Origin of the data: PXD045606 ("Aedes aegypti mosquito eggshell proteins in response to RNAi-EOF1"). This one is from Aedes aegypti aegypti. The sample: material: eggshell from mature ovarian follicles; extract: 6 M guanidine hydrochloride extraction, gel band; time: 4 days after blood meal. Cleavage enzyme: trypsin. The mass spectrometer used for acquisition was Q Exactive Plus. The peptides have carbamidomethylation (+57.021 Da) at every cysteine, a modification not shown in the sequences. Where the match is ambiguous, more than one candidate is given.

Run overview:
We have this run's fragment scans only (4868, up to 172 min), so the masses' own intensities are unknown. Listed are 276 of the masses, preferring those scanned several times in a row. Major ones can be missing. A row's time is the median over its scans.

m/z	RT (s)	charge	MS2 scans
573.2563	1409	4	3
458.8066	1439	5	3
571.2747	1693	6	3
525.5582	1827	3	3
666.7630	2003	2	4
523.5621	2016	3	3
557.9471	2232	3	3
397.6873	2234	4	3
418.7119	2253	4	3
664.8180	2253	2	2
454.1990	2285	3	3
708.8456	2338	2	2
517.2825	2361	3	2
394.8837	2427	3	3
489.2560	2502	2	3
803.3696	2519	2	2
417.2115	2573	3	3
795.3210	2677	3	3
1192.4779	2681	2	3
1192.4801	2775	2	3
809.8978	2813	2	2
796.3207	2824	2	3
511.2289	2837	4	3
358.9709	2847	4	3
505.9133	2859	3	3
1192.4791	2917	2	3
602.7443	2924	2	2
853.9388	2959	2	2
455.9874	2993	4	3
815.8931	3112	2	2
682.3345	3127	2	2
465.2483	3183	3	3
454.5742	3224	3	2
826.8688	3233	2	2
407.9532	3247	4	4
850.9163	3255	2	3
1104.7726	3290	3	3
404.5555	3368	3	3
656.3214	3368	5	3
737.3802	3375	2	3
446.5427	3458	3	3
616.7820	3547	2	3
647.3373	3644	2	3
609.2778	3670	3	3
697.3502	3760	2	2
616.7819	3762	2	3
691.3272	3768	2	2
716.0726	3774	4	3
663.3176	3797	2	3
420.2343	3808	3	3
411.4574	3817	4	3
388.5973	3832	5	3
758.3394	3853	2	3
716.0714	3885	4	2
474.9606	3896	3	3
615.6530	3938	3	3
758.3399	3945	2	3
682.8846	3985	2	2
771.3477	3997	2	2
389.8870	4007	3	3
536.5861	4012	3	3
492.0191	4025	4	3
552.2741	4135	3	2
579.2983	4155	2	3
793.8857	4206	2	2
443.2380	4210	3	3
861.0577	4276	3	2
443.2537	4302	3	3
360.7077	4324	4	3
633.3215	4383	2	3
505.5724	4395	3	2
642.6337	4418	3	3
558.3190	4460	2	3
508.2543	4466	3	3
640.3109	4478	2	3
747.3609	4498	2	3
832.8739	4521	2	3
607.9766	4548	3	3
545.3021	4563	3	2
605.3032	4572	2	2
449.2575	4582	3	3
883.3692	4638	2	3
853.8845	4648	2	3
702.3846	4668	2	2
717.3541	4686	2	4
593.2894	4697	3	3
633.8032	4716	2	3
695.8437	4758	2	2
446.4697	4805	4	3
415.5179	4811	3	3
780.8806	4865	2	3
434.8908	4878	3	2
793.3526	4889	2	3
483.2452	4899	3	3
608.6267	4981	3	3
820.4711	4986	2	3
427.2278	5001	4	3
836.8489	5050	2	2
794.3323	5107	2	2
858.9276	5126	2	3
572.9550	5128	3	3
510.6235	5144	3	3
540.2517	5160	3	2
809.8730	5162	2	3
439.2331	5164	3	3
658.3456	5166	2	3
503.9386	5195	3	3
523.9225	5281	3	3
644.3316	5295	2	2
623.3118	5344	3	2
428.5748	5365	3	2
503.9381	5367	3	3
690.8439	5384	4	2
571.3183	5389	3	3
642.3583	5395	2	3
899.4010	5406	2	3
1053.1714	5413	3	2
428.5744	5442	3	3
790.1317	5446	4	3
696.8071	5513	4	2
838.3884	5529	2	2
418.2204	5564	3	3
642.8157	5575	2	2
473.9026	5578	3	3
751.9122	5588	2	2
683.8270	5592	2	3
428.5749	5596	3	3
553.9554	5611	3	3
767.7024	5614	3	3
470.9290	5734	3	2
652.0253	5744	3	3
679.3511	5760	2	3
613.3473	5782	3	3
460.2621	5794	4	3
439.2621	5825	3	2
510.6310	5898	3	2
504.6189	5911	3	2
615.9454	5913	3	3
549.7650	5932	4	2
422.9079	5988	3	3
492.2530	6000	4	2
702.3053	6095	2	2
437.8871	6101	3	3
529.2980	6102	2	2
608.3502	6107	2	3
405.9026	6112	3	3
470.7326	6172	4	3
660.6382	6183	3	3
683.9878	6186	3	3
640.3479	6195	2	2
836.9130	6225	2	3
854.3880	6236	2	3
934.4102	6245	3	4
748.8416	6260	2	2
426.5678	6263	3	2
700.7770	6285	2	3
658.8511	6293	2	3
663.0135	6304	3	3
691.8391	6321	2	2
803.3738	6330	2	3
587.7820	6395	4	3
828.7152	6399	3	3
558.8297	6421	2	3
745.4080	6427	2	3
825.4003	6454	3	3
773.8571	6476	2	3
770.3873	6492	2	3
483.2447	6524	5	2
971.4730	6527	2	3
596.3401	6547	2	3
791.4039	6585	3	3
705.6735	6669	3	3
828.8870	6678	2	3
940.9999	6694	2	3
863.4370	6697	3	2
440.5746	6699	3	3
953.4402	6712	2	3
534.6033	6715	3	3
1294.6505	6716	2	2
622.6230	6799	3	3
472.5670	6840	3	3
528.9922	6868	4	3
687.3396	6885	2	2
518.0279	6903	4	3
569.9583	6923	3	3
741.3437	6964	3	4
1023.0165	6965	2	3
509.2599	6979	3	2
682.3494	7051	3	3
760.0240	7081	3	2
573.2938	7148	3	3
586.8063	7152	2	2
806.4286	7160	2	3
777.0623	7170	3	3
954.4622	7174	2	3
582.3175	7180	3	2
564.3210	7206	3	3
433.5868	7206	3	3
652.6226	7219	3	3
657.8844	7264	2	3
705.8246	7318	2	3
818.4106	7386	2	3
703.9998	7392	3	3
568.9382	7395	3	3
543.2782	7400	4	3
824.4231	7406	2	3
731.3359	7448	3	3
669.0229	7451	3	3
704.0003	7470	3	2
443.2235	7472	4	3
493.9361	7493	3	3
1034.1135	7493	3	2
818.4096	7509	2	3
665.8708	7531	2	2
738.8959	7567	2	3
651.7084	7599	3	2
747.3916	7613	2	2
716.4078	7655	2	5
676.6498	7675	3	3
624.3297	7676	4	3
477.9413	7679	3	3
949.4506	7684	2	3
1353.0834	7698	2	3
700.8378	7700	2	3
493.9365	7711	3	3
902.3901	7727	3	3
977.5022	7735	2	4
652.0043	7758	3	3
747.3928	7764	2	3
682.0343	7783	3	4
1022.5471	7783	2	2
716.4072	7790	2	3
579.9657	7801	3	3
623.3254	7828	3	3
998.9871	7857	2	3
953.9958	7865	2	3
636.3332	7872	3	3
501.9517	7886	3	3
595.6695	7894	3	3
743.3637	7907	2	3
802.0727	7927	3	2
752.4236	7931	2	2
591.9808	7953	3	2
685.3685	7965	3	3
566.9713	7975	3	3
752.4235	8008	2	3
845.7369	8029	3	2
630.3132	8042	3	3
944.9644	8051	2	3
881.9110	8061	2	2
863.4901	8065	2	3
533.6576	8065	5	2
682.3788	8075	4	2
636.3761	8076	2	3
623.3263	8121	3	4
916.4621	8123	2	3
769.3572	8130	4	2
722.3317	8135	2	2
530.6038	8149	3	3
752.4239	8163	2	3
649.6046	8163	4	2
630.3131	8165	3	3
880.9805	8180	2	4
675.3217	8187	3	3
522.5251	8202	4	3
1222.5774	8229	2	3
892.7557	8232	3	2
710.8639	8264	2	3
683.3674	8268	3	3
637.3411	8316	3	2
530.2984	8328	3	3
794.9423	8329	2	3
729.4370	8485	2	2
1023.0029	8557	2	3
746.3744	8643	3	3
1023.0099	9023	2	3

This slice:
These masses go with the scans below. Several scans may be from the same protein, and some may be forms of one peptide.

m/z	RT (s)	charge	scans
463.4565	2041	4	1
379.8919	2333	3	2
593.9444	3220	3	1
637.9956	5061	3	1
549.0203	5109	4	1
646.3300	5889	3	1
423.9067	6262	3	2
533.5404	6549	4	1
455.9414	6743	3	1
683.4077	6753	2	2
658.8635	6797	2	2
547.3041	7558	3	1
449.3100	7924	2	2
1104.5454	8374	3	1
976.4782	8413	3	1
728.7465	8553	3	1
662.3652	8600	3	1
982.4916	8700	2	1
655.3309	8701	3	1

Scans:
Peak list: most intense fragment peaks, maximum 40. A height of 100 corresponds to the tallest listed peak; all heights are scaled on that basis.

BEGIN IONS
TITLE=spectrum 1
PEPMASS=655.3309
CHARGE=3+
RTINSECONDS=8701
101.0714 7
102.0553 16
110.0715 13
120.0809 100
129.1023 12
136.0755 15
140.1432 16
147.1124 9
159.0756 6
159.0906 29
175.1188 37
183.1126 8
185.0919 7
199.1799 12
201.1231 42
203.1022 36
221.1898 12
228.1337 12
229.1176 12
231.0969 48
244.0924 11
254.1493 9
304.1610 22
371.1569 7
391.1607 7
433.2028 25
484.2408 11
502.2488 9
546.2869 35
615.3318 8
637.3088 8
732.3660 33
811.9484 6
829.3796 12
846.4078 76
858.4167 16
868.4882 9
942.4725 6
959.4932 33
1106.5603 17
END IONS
Labelled peaks: 175.12 y1; 304.16 y2; 433.20 y3; 546.29 y4; 732.37 y5; 846.41 y6; 959.49 y7; 1106.56 y8; 231.10 b2; 502.25 b5; 615.33 b6; 858.42 b8; 829.38 y6-NH3; 942.47 y7-NH3; 484.24 b5-H2O; 203.10 a2; 159.08 internal SA; 183.11 internal IS-H2O; 201.12 internal IS; 228.13 internal LN; 244.09 internal NE; 391.16 internal NEF; 102.06 Imm-E; 120.08 Imm-F; 159.09 Imm-W
Possible identities:
1) TEISALNEFINWLEER (0.99)
From: AAEL010097-PA (AaeL_AAEL010097, A0A1S4FP85)

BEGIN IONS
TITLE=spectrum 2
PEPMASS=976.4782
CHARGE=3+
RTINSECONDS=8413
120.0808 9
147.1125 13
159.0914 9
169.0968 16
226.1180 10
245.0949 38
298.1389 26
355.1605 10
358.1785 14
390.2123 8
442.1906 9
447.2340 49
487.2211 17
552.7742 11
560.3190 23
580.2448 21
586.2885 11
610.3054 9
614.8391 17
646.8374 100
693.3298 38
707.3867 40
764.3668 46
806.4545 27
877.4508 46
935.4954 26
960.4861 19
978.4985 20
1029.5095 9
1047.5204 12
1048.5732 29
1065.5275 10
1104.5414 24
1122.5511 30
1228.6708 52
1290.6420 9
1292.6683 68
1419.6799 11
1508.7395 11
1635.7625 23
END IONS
Labelled peaks: 147.11 y1; 390.21 y3; 447.23 y4; 560.32 y5; 707.39 y6; 806.45 y7; 935.50 y8; 1048.57 y9; 1292.67 y11; 646.84 y11(2+); 1508.74 y13; 580.24 b6; 693.33 b7; 764.37 b8; 877.45 b9; 978.50 b10; 1065.53 b11; 1122.55 b12; 610.31 b13(2+); 1290.64 b14; 1419.68 b15; 1635.76 b17; 1228.67 y11-CH4SO; 614.84 y11-CH4SO(2+); 960.49 b10-H2O; 1047.52 b11-H2O; 1104.54 b12-H2O; 552.77 b12-H2O(2+); 169.10 internal PA; 226.12 internal GPA; 245.09 internal PM[Oxidation]; 298.14 internal PAE; 355.16 internal GPAE; 358.18 internal PM[Oxidation]L; 487.22 internal EPM[Oxidation]L; 586.29 internal PM[Oxidation]LEV; 120.08 Imm-F; 159.09 Imm-W
Possible identities:
1) AANDAHLALTSGPAESEPM[Oxidation]LEVFIGGWK (0.99)
From: Farnesoic acid O-methyl transferase domain-containing protein (5568940, A0A6I8TFB6)

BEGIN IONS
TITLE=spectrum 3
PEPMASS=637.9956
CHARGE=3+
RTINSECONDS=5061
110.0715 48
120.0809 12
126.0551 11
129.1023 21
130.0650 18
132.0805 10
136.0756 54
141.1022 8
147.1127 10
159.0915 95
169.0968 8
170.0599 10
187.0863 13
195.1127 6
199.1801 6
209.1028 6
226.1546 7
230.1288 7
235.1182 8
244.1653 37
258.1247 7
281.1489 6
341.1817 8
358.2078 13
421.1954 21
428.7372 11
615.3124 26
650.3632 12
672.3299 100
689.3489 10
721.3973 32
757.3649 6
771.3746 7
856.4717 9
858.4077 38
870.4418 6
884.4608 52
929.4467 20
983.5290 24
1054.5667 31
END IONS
Labelled peaks: 147.11 y1; 244.17 y2; 358.21 y3; 615.31 y6; 672.33 y7; 858.41 y8; 929.45 y9; 650.36 b7; 721.40 b8; 884.46 b9; 983.53 b10; 1054.57 b11; 129.10 y1-H2O; 226.15 y2-H2O; 341.18 y3-NH3; 421.20 y8-NH3(2+); 199.18 a2; 856.47 a9; 230.13 internal AW-CO; 258.12 internal AW; 110.07 Imm-H; 136.08 Imm-Y; 159.09 Imm-W
Possible identities:
1) LLASHGAAYVAWGGAENPK (0.99)
From: Farnesoic acid O-methyl transferase domain-containing protein (5568940, A0A6I8TFB6)

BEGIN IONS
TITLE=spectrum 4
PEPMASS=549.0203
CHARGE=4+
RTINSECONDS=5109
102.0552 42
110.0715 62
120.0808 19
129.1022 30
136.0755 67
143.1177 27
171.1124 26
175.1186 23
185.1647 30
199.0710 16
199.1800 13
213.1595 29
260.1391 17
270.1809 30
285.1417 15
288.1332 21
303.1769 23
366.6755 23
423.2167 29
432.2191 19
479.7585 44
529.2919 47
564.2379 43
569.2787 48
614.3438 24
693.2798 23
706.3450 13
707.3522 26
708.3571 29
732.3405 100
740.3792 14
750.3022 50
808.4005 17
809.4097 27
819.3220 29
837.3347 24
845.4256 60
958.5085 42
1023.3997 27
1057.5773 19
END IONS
Labelled peaks: 175.12 y1; 303.18 y2; 432.22 y3; 569.28 y4; 285.14 y4(2+); 732.34 y5; 366.68 y5(2+); 845.43 y6; 423.22 y6(2+); 958.51 y7; 479.76 y7(2+); 1057.58 y8; 529.29 y8(2+); 614.34 y10(2+); 564.24 b4; 693.28 b5; 750.30 b6; 837.33 b7; 1023.40 b9; 819.32 b7-H2O; 143.12 internal GI-CO; 171.11 internal GI; 185.16 internal IV-CO; 213.16 internal IV; 270.18 internal GIV; 102.06 Imm-E; 110.07 Imm-H; 136.08 Imm-Y
Possible identities:
1) YREDEGSEGIVLIYHEQR (0.99)
From: AAEL010097-PA (AaeL_AAEL010097, A0A1S4FP85)

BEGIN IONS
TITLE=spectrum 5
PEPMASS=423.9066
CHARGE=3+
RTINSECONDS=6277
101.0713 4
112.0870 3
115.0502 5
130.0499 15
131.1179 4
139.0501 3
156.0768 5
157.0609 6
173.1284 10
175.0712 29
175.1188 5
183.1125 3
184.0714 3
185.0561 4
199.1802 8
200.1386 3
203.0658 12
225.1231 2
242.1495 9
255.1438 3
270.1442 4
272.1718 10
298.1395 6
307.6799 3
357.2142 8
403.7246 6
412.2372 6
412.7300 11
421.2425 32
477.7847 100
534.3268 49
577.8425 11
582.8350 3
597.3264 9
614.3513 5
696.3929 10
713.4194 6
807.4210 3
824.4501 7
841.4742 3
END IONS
Labelled peaks: 175.12 y1; 272.17 y2; 614.35 y4; 307.68 y4(2+); 713.42 y5; 357.21 y5(2+); 841.47 y6; 421.24 y6(2+); 477.78 y7(2+); 534.33 y8(2+); 577.84 y9(2+); 203.07 b2; 255.14 y2-NH3; 597.33 y4-NH3; 696.39 y5-NH3; 824.45 y6-NH3; 412.73 y6-NH3(2+); 185.06 b2-H2O; 298.14 b3-H2O; 175.07 a2; 242.15 internal LQ; 101.07 Imm-Q; 112.09 Imm-R-NH3
Possible identities:
1) DSLLQVWRPR (0.99)
From: Closca (5567452, A0A1S4EXE0)

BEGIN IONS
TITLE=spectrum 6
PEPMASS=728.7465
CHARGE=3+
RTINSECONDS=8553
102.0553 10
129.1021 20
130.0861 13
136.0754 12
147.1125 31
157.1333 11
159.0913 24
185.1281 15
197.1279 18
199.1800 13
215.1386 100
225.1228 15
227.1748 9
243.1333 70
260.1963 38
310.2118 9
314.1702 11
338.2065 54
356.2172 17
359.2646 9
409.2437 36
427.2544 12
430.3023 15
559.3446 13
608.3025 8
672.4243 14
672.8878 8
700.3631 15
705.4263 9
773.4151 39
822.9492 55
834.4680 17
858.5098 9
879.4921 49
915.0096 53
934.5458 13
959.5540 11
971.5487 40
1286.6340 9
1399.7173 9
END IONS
Labelled peaks: 147.11 y1; 260.20 y2; 359.26 y3; 430.30 y4; 559.34 y5; 672.42 y6; 858.51 y7; 959.55 y8; 773.42 y13(2+); 822.95 y14(2+); 879.49 y15(2+); 915.01 y16(2+); 971.55 y17(2+); 243.13 b2; 356.22 b3; 427.25 b4; 129.10 y1-H2O; 130.09 y1-NH3; 225.12 b2-H2O; 338.21 b3-H2O; 409.24 b4-H2O; 102.06 a1; 215.14 a2; 157.13 internal LA-CO; 185.13 internal LA; 199.18 internal LL-CO; 227.17 internal LL; 314.17 internal IEA; 159.09 Imm-W
Possible identities:
1) ELLALVSDREVTWIEAVIK (0.99)
From: Closca (5567452, A0A1S4EXE0)

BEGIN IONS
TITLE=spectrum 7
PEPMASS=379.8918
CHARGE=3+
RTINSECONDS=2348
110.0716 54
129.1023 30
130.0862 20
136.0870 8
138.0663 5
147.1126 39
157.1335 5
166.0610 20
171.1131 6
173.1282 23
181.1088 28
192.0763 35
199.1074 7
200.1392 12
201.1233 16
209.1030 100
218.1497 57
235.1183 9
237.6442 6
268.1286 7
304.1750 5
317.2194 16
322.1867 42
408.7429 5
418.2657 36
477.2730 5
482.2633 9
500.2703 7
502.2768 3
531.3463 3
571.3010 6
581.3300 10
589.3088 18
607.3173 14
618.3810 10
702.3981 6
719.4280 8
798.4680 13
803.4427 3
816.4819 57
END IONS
Labelled peaks: 147.11 y1; 218.15 y2; 317.22 y3; 418.27 y4; 531.35 y5; 618.38 y6; 719.43 y7; 816.48 y8; 408.74 y8(2+); 477.27 y9(2+); 322.19 b3; 607.32 b6; 129.10 y1-H2O; 130.09 y1-NH3; 200.14 y2-H2O; 201.12 y2-NH3; 798.47 y8-H2O; 304.18 b3-H2O; 502.28 b5-H2O; 589.31 b6-H2O; 702.40 b7-H2O; 803.44 b8-H2O; 157.13 a2; 171.11 internal VA; 181.11 internal AH-CO; 199.11 internal PT; 209.10 internal AH; 235.12 internal HP; 500.27 internal PTSLT; 110.07 Imm-H
Possible identities:
1) IAHPTSLTVAK (0.99)
From: Closca (5567452, A0A1S4EXE0)

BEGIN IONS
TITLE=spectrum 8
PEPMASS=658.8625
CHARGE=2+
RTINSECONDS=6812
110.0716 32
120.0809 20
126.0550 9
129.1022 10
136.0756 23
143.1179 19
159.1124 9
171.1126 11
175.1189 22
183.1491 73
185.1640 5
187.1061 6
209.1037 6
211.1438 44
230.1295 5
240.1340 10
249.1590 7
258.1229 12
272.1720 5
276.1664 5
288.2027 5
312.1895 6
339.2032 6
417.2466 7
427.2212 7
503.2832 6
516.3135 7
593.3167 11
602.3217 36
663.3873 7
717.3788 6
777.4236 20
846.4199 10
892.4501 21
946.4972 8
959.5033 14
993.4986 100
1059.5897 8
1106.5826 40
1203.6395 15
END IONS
Labelled peaks: 175.12 y1; 417.25 y3; 516.31 y4; 663.39 y5; 777.42 y6; 892.45 y7; 993.50 y8; 1106.58 y9; 1203.64 y10; 602.32 y10(2+); 211.14 b2; 593.32 y10-H2O(2+); 183.15 a2; 312.19 internal PIT; 427.22 internal PITD; 120.08 Imm-F
Possible identities:
1) IPITDNFVIER (0.99)
From: Large ribosomal subunit protein uL30 (AaeL_AAEL012585, Q0IEA4)

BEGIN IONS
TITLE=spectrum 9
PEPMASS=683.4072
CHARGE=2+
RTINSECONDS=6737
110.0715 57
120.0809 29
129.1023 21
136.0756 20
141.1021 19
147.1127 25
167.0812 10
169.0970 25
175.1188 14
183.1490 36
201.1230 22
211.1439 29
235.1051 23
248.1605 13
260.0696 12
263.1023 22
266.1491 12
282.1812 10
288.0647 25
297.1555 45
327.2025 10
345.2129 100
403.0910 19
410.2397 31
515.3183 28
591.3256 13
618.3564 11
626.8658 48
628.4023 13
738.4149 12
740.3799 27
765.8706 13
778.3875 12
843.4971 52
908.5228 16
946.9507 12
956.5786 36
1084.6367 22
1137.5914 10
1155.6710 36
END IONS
Labelled peaks: 147.11 y1; 248.16 y2; 345.21 y3; 515.32 y5; 628.40 y6; 843.50 y8; 956.58 y9; 1084.64 y10; 1155.67 y11; 626.87 y12(2+); 211.14 b2; 282.18 b3; 410.24 b4; 738.41 b7; 908.52 b9; 129.10 y1-H2O; 327.20 y3-H2O; 618.36 y12-NH3(2+); 183.15 a2; 141.10 internal PA-CO; 169.10 internal PA; 201.12 internal LS; 297.16 internal PAQ
Possible identities:
1) LPAQLSQIGLPTK (0.99)
From: AAEL015288-PA (AaeL_AAEL015288, Q16EB3)

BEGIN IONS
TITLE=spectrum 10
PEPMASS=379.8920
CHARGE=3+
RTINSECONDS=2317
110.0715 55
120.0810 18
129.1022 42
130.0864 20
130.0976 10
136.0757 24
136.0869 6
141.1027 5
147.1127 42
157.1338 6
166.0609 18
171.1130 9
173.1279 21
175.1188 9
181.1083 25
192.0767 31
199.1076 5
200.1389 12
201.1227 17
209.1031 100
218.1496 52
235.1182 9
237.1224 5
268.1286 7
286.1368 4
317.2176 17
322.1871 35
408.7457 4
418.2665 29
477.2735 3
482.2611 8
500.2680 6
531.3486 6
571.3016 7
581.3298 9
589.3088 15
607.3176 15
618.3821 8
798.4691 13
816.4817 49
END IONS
Same precursor as scan 7. The peaks in common include that scan's y2, y3, y4, y5, y6, y8, y8(2+) and y9(2+).
Labelled peaks: 147.11 y1; 218.15 y2; 317.22 y3; 418.27 y4; 531.35 y5; 618.38 y6; 816.48 y8; 408.75 y8(2+); 477.27 y9(2+); 322.19 b3; 607.32 b6; 129.10 y1-H2O; 130.09 y1-NH3; 200.14 y2-H2O; 201.12 y2-NH3; 798.47 y8-H2O; 589.31 b6-H2O; 157.13 a2; 171.11 internal VA; 181.11 internal AH-CO; 199.11 internal PT; 209.10 internal AH; 235.12 internal HP; 268.13 internal PTS-H2O; 286.14 internal PTS; 500.27 internal PTSLT; 110.07 Imm-H
Possible identities:
1) IAHPTSLTVAK (0.99)
From: Closca (5567452, A0A1S4EXE0)

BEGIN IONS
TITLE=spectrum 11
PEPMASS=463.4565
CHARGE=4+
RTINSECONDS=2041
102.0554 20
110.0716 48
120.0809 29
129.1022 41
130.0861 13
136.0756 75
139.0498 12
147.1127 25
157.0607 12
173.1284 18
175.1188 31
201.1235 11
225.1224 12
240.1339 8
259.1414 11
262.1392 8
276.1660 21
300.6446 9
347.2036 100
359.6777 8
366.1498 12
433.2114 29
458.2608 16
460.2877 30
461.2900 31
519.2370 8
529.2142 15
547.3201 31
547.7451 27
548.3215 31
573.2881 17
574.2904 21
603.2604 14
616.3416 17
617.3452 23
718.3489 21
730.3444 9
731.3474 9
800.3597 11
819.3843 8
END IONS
Labelled peaks: 147.11 y1; 262.14 y2; 718.35 y6; 359.68 y6(2+); 433.21 y7(2+); 519.24 y9(2+); 547.75 y10(2+); 366.15 b3; 529.21 b4; 129.10 y1-H2O; 130.09 y1-NH3; 603.26 y11-H2O(2+); 102.06 Imm-E; 110.07 Imm-H; 120.08 Imm-F; 136.08 Imm-Y
Possible identities:
1) NNHYVEGGDFGNREDK (0.99)
From: Large ribosomal subunit protein uL30 (AaeL_AAEL012585, Q0IEA4)

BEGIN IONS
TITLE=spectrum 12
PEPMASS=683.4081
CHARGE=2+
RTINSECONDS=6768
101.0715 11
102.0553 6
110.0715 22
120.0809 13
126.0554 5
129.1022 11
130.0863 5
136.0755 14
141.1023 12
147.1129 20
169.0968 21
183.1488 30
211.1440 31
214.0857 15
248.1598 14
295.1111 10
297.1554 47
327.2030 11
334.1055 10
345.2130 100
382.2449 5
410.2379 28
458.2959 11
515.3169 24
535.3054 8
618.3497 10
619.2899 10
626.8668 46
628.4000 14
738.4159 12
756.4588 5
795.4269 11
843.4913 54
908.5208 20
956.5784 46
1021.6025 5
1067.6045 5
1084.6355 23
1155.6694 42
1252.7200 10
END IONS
Same precursor as scan 9. Shared peaks include scan 9's y3, y5, y6, y8, y9, y10, y11 and y12(2+).
Labelled peaks: 147.11 y1; 248.16 y2; 345.21 y3; 458.30 y4; 515.32 y5; 628.40 y6; 756.46 y7; 843.49 y8; 956.58 y9; 1084.64 y10; 1155.67 y11; 1252.72 y12; 626.87 y12(2+); 211.14 b2; 410.24 b4; 738.42 b7; 908.52 b9; 1021.60 b10; 129.10 y1-H2O; 130.09 y1-NH3; 327.20 y3-H2O; 1067.60 y10-NH3; 618.35 y12-NH3(2+); 183.15 a2; 382.24 a4; 141.10 internal PA-CO; 169.10 internal PA; 297.16 internal PAQ; 101.07 Imm-Q
Possible identities:
1) LPAQLSQIGLPTK (0.99)
From: AAEL015288-PA (AaeL_AAEL015288, Q16EB3)

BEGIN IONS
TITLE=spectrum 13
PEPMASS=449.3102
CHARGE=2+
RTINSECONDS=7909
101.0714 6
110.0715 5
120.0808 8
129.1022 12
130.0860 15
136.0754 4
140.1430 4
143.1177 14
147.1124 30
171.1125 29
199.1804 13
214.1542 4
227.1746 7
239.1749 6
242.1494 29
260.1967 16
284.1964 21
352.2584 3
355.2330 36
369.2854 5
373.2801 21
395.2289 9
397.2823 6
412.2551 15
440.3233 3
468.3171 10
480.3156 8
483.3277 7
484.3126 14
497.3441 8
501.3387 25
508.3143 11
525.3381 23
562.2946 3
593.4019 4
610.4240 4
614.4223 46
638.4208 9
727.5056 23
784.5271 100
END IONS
Labelled peaks: 147.11 y1; 260.20 y2; 373.28 y3; 501.34 y4; 614.42 y5; 727.51 y6; 784.53 y7; 171.11 b2; 284.20 b3; 397.28 b4; 525.34 b5; 638.42 b6; 129.10 y1-H2O; 130.09 y1-NH3; 483.33 y4-H2O; 484.31 y4-NH3; 508.31 b5-NH3; 143.12 a2; 369.29 a4; 497.34 a5; 610.42 a6; 199.18 internal LL-CO; 214.15 internal LQ-CO; 227.17 internal LL; 242.15 internal LQ; 355.23 internal LLQ; 412.26 internal GLLQ; 468.32 internal LLQL; 101.07 Imm-Q
Possible identities:
1) LGLLQLIK (0.99)
From: Closca (5567452, A0A1S4EXE0)

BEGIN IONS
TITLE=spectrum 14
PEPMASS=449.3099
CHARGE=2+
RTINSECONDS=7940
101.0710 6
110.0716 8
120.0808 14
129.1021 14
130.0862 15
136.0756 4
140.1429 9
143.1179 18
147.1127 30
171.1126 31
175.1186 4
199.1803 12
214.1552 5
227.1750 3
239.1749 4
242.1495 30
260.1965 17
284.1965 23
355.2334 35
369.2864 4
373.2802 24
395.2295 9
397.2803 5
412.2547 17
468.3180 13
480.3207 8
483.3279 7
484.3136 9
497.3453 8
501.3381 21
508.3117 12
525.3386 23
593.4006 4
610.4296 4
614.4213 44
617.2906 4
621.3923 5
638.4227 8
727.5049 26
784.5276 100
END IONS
The same precursor as scan 13. Recurring here: that scan's b6, y1, y2, y3, y4, y5, y6 and y7.
Labelled peaks: 147.11 y1; 260.20 y2; 373.28 y3; 501.34 y4; 614.42 y5; 727.50 y6; 784.53 y7; 171.11 b2; 284.20 b3; 397.28 b4; 525.34 b5; 638.42 b6; 129.10 y1-H2O; 130.09 y1-NH3; 483.33 y4-H2O; 484.31 y4-NH3; 508.31 b5-NH3; 621.39 b6-NH3; 143.12 a2; 369.29 a4; 497.35 a5; 610.43 a6; 199.18 internal LL-CO; 214.16 internal LQ-CO; 227.18 internal LL; 242.15 internal LQ; 355.23 internal LLQ; 412.25 internal GLLQ; 468.32 internal LLQL; 101.07 Imm-Q
Possible identities:
1) LGLLQLIK (0.99)
From: Closca (5567452, A0A1S4EXE0)

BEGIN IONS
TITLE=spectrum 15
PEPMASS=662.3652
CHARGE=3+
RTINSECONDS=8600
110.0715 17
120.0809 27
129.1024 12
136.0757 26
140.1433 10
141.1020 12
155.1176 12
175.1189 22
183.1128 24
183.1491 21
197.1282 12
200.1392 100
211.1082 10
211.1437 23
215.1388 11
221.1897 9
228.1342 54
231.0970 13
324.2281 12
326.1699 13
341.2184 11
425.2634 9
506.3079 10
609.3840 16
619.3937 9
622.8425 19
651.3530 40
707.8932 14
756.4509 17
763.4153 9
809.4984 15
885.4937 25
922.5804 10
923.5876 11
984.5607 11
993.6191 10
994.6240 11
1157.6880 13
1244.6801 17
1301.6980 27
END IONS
Labelled peaks: 175.12 y1; 506.31 y4; 619.39 y5; 756.45 y6; 885.49 y7; 984.56 y8; 1244.68 y10; 622.84 y10(2+); 1301.70 y11; 651.35 y11(2+); 707.89 y12(2+); 228.13 b2; 341.22 b3; 763.42 y13-H2O(2+); 211.11 b2-NH3; 200.14 a2; 197.13 internal LT-H2O; 215.14 internal LT; 231.10 internal TE; 110.07 Imm-H; 120.08 Imm-F; 136.08 Imm-Y
Possible identities:
1) NILTEIGPYVEHLFIAR (0.99)
From: AAEL002480-PA (AaeL_AAEL002480, Q17I20)
Probable co-eluting peptide: LNPLLFQYALTVALLHR, 3+, precursor 661.39. Ions: 425.26 y3; 609.38 y5; 809.50 y7; 922.58 y8; 993.62 y9

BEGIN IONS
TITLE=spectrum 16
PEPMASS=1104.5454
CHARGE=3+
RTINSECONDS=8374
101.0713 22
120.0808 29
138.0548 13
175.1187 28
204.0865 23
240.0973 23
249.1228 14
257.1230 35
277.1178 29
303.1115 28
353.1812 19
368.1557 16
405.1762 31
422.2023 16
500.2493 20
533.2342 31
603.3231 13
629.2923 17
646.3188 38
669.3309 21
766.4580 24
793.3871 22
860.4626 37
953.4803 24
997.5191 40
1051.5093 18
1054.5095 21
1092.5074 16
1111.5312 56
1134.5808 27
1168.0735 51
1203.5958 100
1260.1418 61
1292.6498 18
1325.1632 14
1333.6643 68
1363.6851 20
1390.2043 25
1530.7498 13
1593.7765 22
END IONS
Labelled peaks: 175.12 y1; 603.32 y4; 860.46 y7; 997.52 y8; 1134.58 y9; 1292.65 y11; 1363.69 y12; 1593.78 y14; 953.48 y17(2+); 1054.51 y19(2+); 1111.53 y20(2+); 1168.07 y21(2+); 1203.60 y22(2+); 1260.14 y23(2+); 1333.66 y24(2+); 1390.20 y25(2+); 277.12 b2; 405.18 b3; 533.23 b4; 646.32 b5; 793.39 b6; 1325.16 y24-NH3(2+); 629.29 b5-NH3; 249.12 a2; 257.12 internal QQ; 101.07 Imm-Q; 120.08 Imm-F
Possible identities:
1) FEQQLFIAINSDQALTEASAHHGSIEIWR (0.90)
From: Closca (5567452, A0A1S4EXE0)

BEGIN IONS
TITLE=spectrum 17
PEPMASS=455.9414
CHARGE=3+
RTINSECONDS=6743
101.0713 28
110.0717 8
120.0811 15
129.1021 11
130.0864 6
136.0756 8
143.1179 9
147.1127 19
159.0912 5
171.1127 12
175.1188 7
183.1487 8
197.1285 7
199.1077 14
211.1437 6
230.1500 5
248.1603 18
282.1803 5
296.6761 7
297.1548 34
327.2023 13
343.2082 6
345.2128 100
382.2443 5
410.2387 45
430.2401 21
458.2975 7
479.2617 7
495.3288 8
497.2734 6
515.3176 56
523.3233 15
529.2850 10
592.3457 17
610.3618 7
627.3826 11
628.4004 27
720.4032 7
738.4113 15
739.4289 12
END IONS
Same neutral mass as scan 12, at another charge and at about the same time. Recurring here: that scan's b4, b7, y1, y2, y3, y4, y5 and y6.
Labelled peaks: 147.11 y1; 248.16 y2; 345.21 y3; 458.30 y4; 515.32 y5; 628.40 y6; 211.14 b2; 282.18 b3; 410.24 b4; 523.32 b5; 738.41 b7; 129.10 y1-H2O; 130.09 y1-NH3; 230.15 y2-H2O; 327.20 y3-H2O; 739.43 y7-NH3; 592.35 b6-H2O; 720.40 b7-H2O; 183.15 a2; 382.24 a4; 495.33 a5; 143.12 internal IG-CO; 171.11 internal IG; 199.11 internal PT; 297.15 internal PAQ; 497.27 internal PAQLS; 101.07 Imm-Q
Possible identities:
1) LPAQLSQIGLPTK (0.98)
From: AAEL015288-PA (AaeL_AAEL015288, Q16EB3)

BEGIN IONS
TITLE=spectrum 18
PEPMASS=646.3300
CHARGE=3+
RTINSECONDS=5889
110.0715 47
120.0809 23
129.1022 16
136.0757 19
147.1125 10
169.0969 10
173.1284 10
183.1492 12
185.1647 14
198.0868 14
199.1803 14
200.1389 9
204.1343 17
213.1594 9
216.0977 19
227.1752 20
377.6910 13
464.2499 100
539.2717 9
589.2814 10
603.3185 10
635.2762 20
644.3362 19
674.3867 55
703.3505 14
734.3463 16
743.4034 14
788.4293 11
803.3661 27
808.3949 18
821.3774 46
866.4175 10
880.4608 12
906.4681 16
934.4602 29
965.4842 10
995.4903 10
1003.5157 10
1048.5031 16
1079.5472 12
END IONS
Labelled peaks: 147.11 y1; 204.13 y2; 464.25 y4; 674.39 y6; 788.43 y7; 1003.52 y9; 635.28 b5; 734.35 b6; 821.38 b7; 934.46 b8; 1048.50 b9; 129.10 y1-H2O; 803.37 b7-H2O; 906.47 a8; 198.09 internal NT-H2O; 216.10 internal NT; 120.08 Imm-F; 136.08 Imm-Y
Possible identities:
1) FDRTDVSINTNPLPYGK (0.99)
From: AAEL010097-PA (AaeL_AAEL010097, A0A1S4FP85)

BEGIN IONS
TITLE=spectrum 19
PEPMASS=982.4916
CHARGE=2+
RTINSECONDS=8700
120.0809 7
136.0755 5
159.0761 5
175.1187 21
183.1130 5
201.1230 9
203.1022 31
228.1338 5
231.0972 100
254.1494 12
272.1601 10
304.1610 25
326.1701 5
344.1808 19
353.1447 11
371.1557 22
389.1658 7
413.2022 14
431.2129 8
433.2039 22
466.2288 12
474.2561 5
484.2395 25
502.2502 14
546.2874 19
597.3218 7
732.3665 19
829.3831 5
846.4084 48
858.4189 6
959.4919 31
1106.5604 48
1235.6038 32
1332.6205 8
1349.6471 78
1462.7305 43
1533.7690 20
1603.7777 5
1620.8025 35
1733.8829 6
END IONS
The same neutral mass as scan 1, in a different charge state and at about the same time. Recurring here: that scan's y1, y2, y3, y4, y5, y6, y7 and y8.
Labelled peaks: 175.12 y1; 304.16 y2; 433.20 y3; 546.29 y4; 732.37 y5; 846.41 y6; 959.49 y7; 1106.56 y8; 1235.60 y9; 1349.65 y10; 1462.73 y11; 1533.77 y12; 1620.80 y13; 1733.88 y14; 231.10 b2; 344.18 b3; 431.21 b4; 502.25 b5; 858.42 b8; 829.38 y6-NH3; 1332.62 y10-NH3; 1603.78 y13-NH3; 326.17 b3-H2O; 413.20 b4-H2O; 484.24 b5-H2O; 597.32 b6-H2O; 203.10 a2; 474.26 a5; 159.08 internal SA; 183.11 internal IS-H2O; 201.12 internal IS; 228.13 internal LN; 254.15 internal ISA-H2O; 272.16 internal ISA; 120.08 Imm-F
Possible identities:
1) TEISALNEFINWLEER (0.99)
From: AAEL010097-PA (AaeL_AAEL010097, A0A1S4FP85)

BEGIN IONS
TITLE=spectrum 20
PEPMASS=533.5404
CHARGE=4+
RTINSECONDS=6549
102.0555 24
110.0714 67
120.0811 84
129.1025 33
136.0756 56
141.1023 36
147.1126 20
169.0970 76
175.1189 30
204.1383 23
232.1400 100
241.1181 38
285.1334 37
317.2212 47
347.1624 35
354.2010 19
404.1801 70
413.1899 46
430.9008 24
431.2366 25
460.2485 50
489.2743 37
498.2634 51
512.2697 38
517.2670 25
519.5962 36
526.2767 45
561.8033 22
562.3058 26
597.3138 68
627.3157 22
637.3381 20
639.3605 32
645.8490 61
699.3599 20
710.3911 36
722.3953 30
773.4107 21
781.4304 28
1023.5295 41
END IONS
Labelled peaks: 175.12 y1; 232.14 y2; 347.16 y3; 460.25 y4; 597.31 y5; 710.39 y6; 781.43 y7; 1023.53 y9; 512.27 y9(2+); 561.80 y10(2+); 645.85 y12(2+); 430.90 y12(3+); 498.26 y14(3+); 285.13 b2; 413.19 b3; 526.28 b4; 639.36 b5; 637.34 y12-NH3(2+); 722.40 b6-H2O; 141.10 internal PA-CO; 169.10 internal PA; 110.07 Imm-H; 120.08 Imm-F; 431.24 y12(3+)+i; 562.31 y10(2+)+i
Possible identities:
1) FHQLLTTPAVNQALHLDGR (0.99)
From: Closca (5567452, A0A1S4EXE0)

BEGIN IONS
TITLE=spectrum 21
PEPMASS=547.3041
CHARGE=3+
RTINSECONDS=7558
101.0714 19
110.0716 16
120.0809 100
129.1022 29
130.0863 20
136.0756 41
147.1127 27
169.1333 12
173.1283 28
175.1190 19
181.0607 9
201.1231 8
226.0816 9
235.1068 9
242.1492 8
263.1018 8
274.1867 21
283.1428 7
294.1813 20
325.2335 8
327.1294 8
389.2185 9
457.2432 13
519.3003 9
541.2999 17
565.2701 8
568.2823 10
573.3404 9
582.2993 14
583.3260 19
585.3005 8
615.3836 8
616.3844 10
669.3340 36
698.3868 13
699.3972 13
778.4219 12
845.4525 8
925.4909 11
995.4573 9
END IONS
Labelled peaks: 147.11 y1; 294.18 y2; 457.24 y3; 585.30 y4; 698.39 y5; 845.45 y6; 699.40 y11(2+); 129.10 y1-H2O; 130.09 y1-NH3; 568.28 y4-NH3; 226.08 b2-NH3; 582.30 b5-NH3; 778.42 b7-NH3; 389.22 b7-H2O(2+); 925.49 b8-NH3; 519.30 b9-H2O(2+); 583.33 b10-H2O(2+); 101.07 a1; 541.30 p-H2O(3+); 173.13 internal SL-CO; 201.12 internal SL; 242.15 internal LQ; 120.08 Imm-F; 136.08 Imm-Y
Possible identities:
1) QNSLRPVFLQYFK (0.99)
From: AAEL010097-PA (AaeL_AAEL010097, A0A1S4FP85)

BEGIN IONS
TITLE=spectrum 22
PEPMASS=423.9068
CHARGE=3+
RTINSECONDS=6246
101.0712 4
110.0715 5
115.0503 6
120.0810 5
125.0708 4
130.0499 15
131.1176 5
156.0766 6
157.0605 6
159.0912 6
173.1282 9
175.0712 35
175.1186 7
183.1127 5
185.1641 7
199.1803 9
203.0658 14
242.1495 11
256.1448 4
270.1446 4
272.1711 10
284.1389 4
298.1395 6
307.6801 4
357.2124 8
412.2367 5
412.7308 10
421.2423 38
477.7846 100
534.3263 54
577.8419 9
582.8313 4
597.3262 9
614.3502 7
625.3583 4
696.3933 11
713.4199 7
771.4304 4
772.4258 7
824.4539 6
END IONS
The same precursor as scan 5. Recurring here: scan 5's y4, y4(2+), y5, y5(2+), y6(2+), y7(2+), y8(2+) and y9(2+).
Labelled peaks: 175.12 y1; 272.17 y2; 614.35 y4; 307.68 y4(2+); 713.42 y5; 357.21 y5(2+); 421.24 y6(2+); 477.78 y7(2+); 534.33 y8(2+); 577.84 y9(2+); 203.07 b2; 597.33 y4-NH3; 696.39 y5-NH3; 824.45 y6-NH3; 412.73 y6-NH3(2+); 298.14 b3-H2O; 175.07 a2; 242.15 internal LQ; 101.07 Imm-Q; 159.09 Imm-W
Possible identities:
1) DSLLQVWRPR (0.99)
From: Closca (5567452, A0A1S4EXE0)

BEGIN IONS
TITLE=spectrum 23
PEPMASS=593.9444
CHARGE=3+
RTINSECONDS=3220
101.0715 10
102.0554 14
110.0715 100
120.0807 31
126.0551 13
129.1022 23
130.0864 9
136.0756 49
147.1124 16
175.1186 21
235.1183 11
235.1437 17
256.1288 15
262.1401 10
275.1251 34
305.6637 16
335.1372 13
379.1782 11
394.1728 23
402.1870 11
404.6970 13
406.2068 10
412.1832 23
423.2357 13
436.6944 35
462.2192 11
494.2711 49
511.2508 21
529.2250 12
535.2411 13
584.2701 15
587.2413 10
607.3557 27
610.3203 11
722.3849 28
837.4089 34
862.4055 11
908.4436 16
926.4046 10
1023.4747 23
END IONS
Labelled peaks: 175.12 y1; 423.24 y3; 494.27 y4; 607.36 y5; 722.38 y6; 837.41 y7; 908.44 y8; 1023.47 y9; 275.13 b2; 412.18 b3; 511.25 b4; 256.13 b4(2+); 610.32 b5; 305.66 b5(2+); 379.18 b6(2+); 436.69 b7(2+); 587.24 b10(2+); 406.21 y3-NH3; 394.17 b3-H2O; 110.07 Imm-H; 120.08 Imm-F
Possible identities:
1) HHHVVM[Oxidation]DADDIATFR (0.99)
From: AAEL015288-PA (AaeL_AAEL015288, Q16EB3)

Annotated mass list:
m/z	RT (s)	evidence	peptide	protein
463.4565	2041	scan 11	NNHYVEGGDFGNREDK	Large ribosomal subunit protein uL30 (Q0IEA4)
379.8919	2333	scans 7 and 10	IAHPTSLTVAK	Closca (A0A1S4EXE0)
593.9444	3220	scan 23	HHHVVM[Oxidation]DADDIATFR	AAEL015288-PA (Q16EB3)
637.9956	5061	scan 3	LLASHGAAYVAWGGAENPK	Farnesoic acid O-methyl transferase domain-containing protein (A0A6I8TFB6)
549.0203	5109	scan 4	YREDEGSEGIVLIYHEQR	AAEL010097-PA (A0A1S4FP85)
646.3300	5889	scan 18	FDRTDVSINTNPLPYGK	AAEL010097-PA (A0A1S4FP85)
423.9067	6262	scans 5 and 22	DSLLQVWRPR	Closca (A0A1S4EXE0)
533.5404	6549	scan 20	FHQLLTTPAVNQALHLDGR	Closca (A0A1S4EXE0)
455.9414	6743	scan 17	LPAQLSQIGLPTK	AAEL015288-PA (Q16EB3)
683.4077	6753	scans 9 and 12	LPAQLSQIGLPTK	AAEL015288-PA (Q16EB3)
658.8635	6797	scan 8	IPITDNFVIER	Large ribosomal subunit protein uL30 (Q0IEA4)
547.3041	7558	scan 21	QNSLRPVFLQYFK	AAEL010097-PA (A0A1S4FP85)
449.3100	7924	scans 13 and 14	LGLLQLIK	Closca (A0A1S4EXE0)
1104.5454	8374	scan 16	FEQQLFIAINSDQALTEASAHHGSIEIWR	Closca (A0A1S4EXE0)
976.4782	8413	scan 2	AANDAHLALTSGPAESEPM[Oxidation]LEVFIGGWK	Farnesoic acid O-methyl transferase domain-containing protein (A0A6I8TFB6)
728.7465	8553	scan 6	ELLALVSDREVTWIEAVIK	Closca (A0A1S4EXE0)
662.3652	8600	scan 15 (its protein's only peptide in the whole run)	NILTEIGPYVEHLFIAR	AAEL002480-PA (Q17I20) (rests on one peptide)
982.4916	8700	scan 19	TEISALNEFINWLEER	AAEL010097-PA (A0A1S4FP85)
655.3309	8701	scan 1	TEISALNEFINWLEER	AAEL010097-PA (A0A1S4FP85)

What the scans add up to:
- Scans 1, 4, 18, 19 and 21: 4 peptides of AAEL010097-PA (AaeL_AAEL010097, A0A1S4FP85). These scans cover residues 40-56, 131-164 and 381-393 of its 599 residues.
- Scans 2 and 3: 2 peptides of Farnesoic acid O-methyl transferase domain-containing protein (5568940, A0A6I8TFB6). These scans cover residues 119-146 and 287-305 of its 385 residues.
- Scans 5, 6, 7, 10, 13, 14, 16, 20 and 22: 6 peptides of Closca (5567452, A0A1S4EXE0). These scans cover residues 1939-1957, 1964-1973, 1978-2025 and 2112-2130 of its 2132 residues.
- Scans 8 and 11: 2 peptides of Large ribosomal subunit protein uL30 (AaeL_AAEL012585, Q0IEA4). These scans cover residues 181-191 and 239-254 of its 263 residues.
- Scans 9, 12, 17 and 23: 2 peptides of AAEL015288-PA (AaeL_AAEL015288, Q16EB3). These scans cover residues 127-141 and 149-161 of its 183 residues.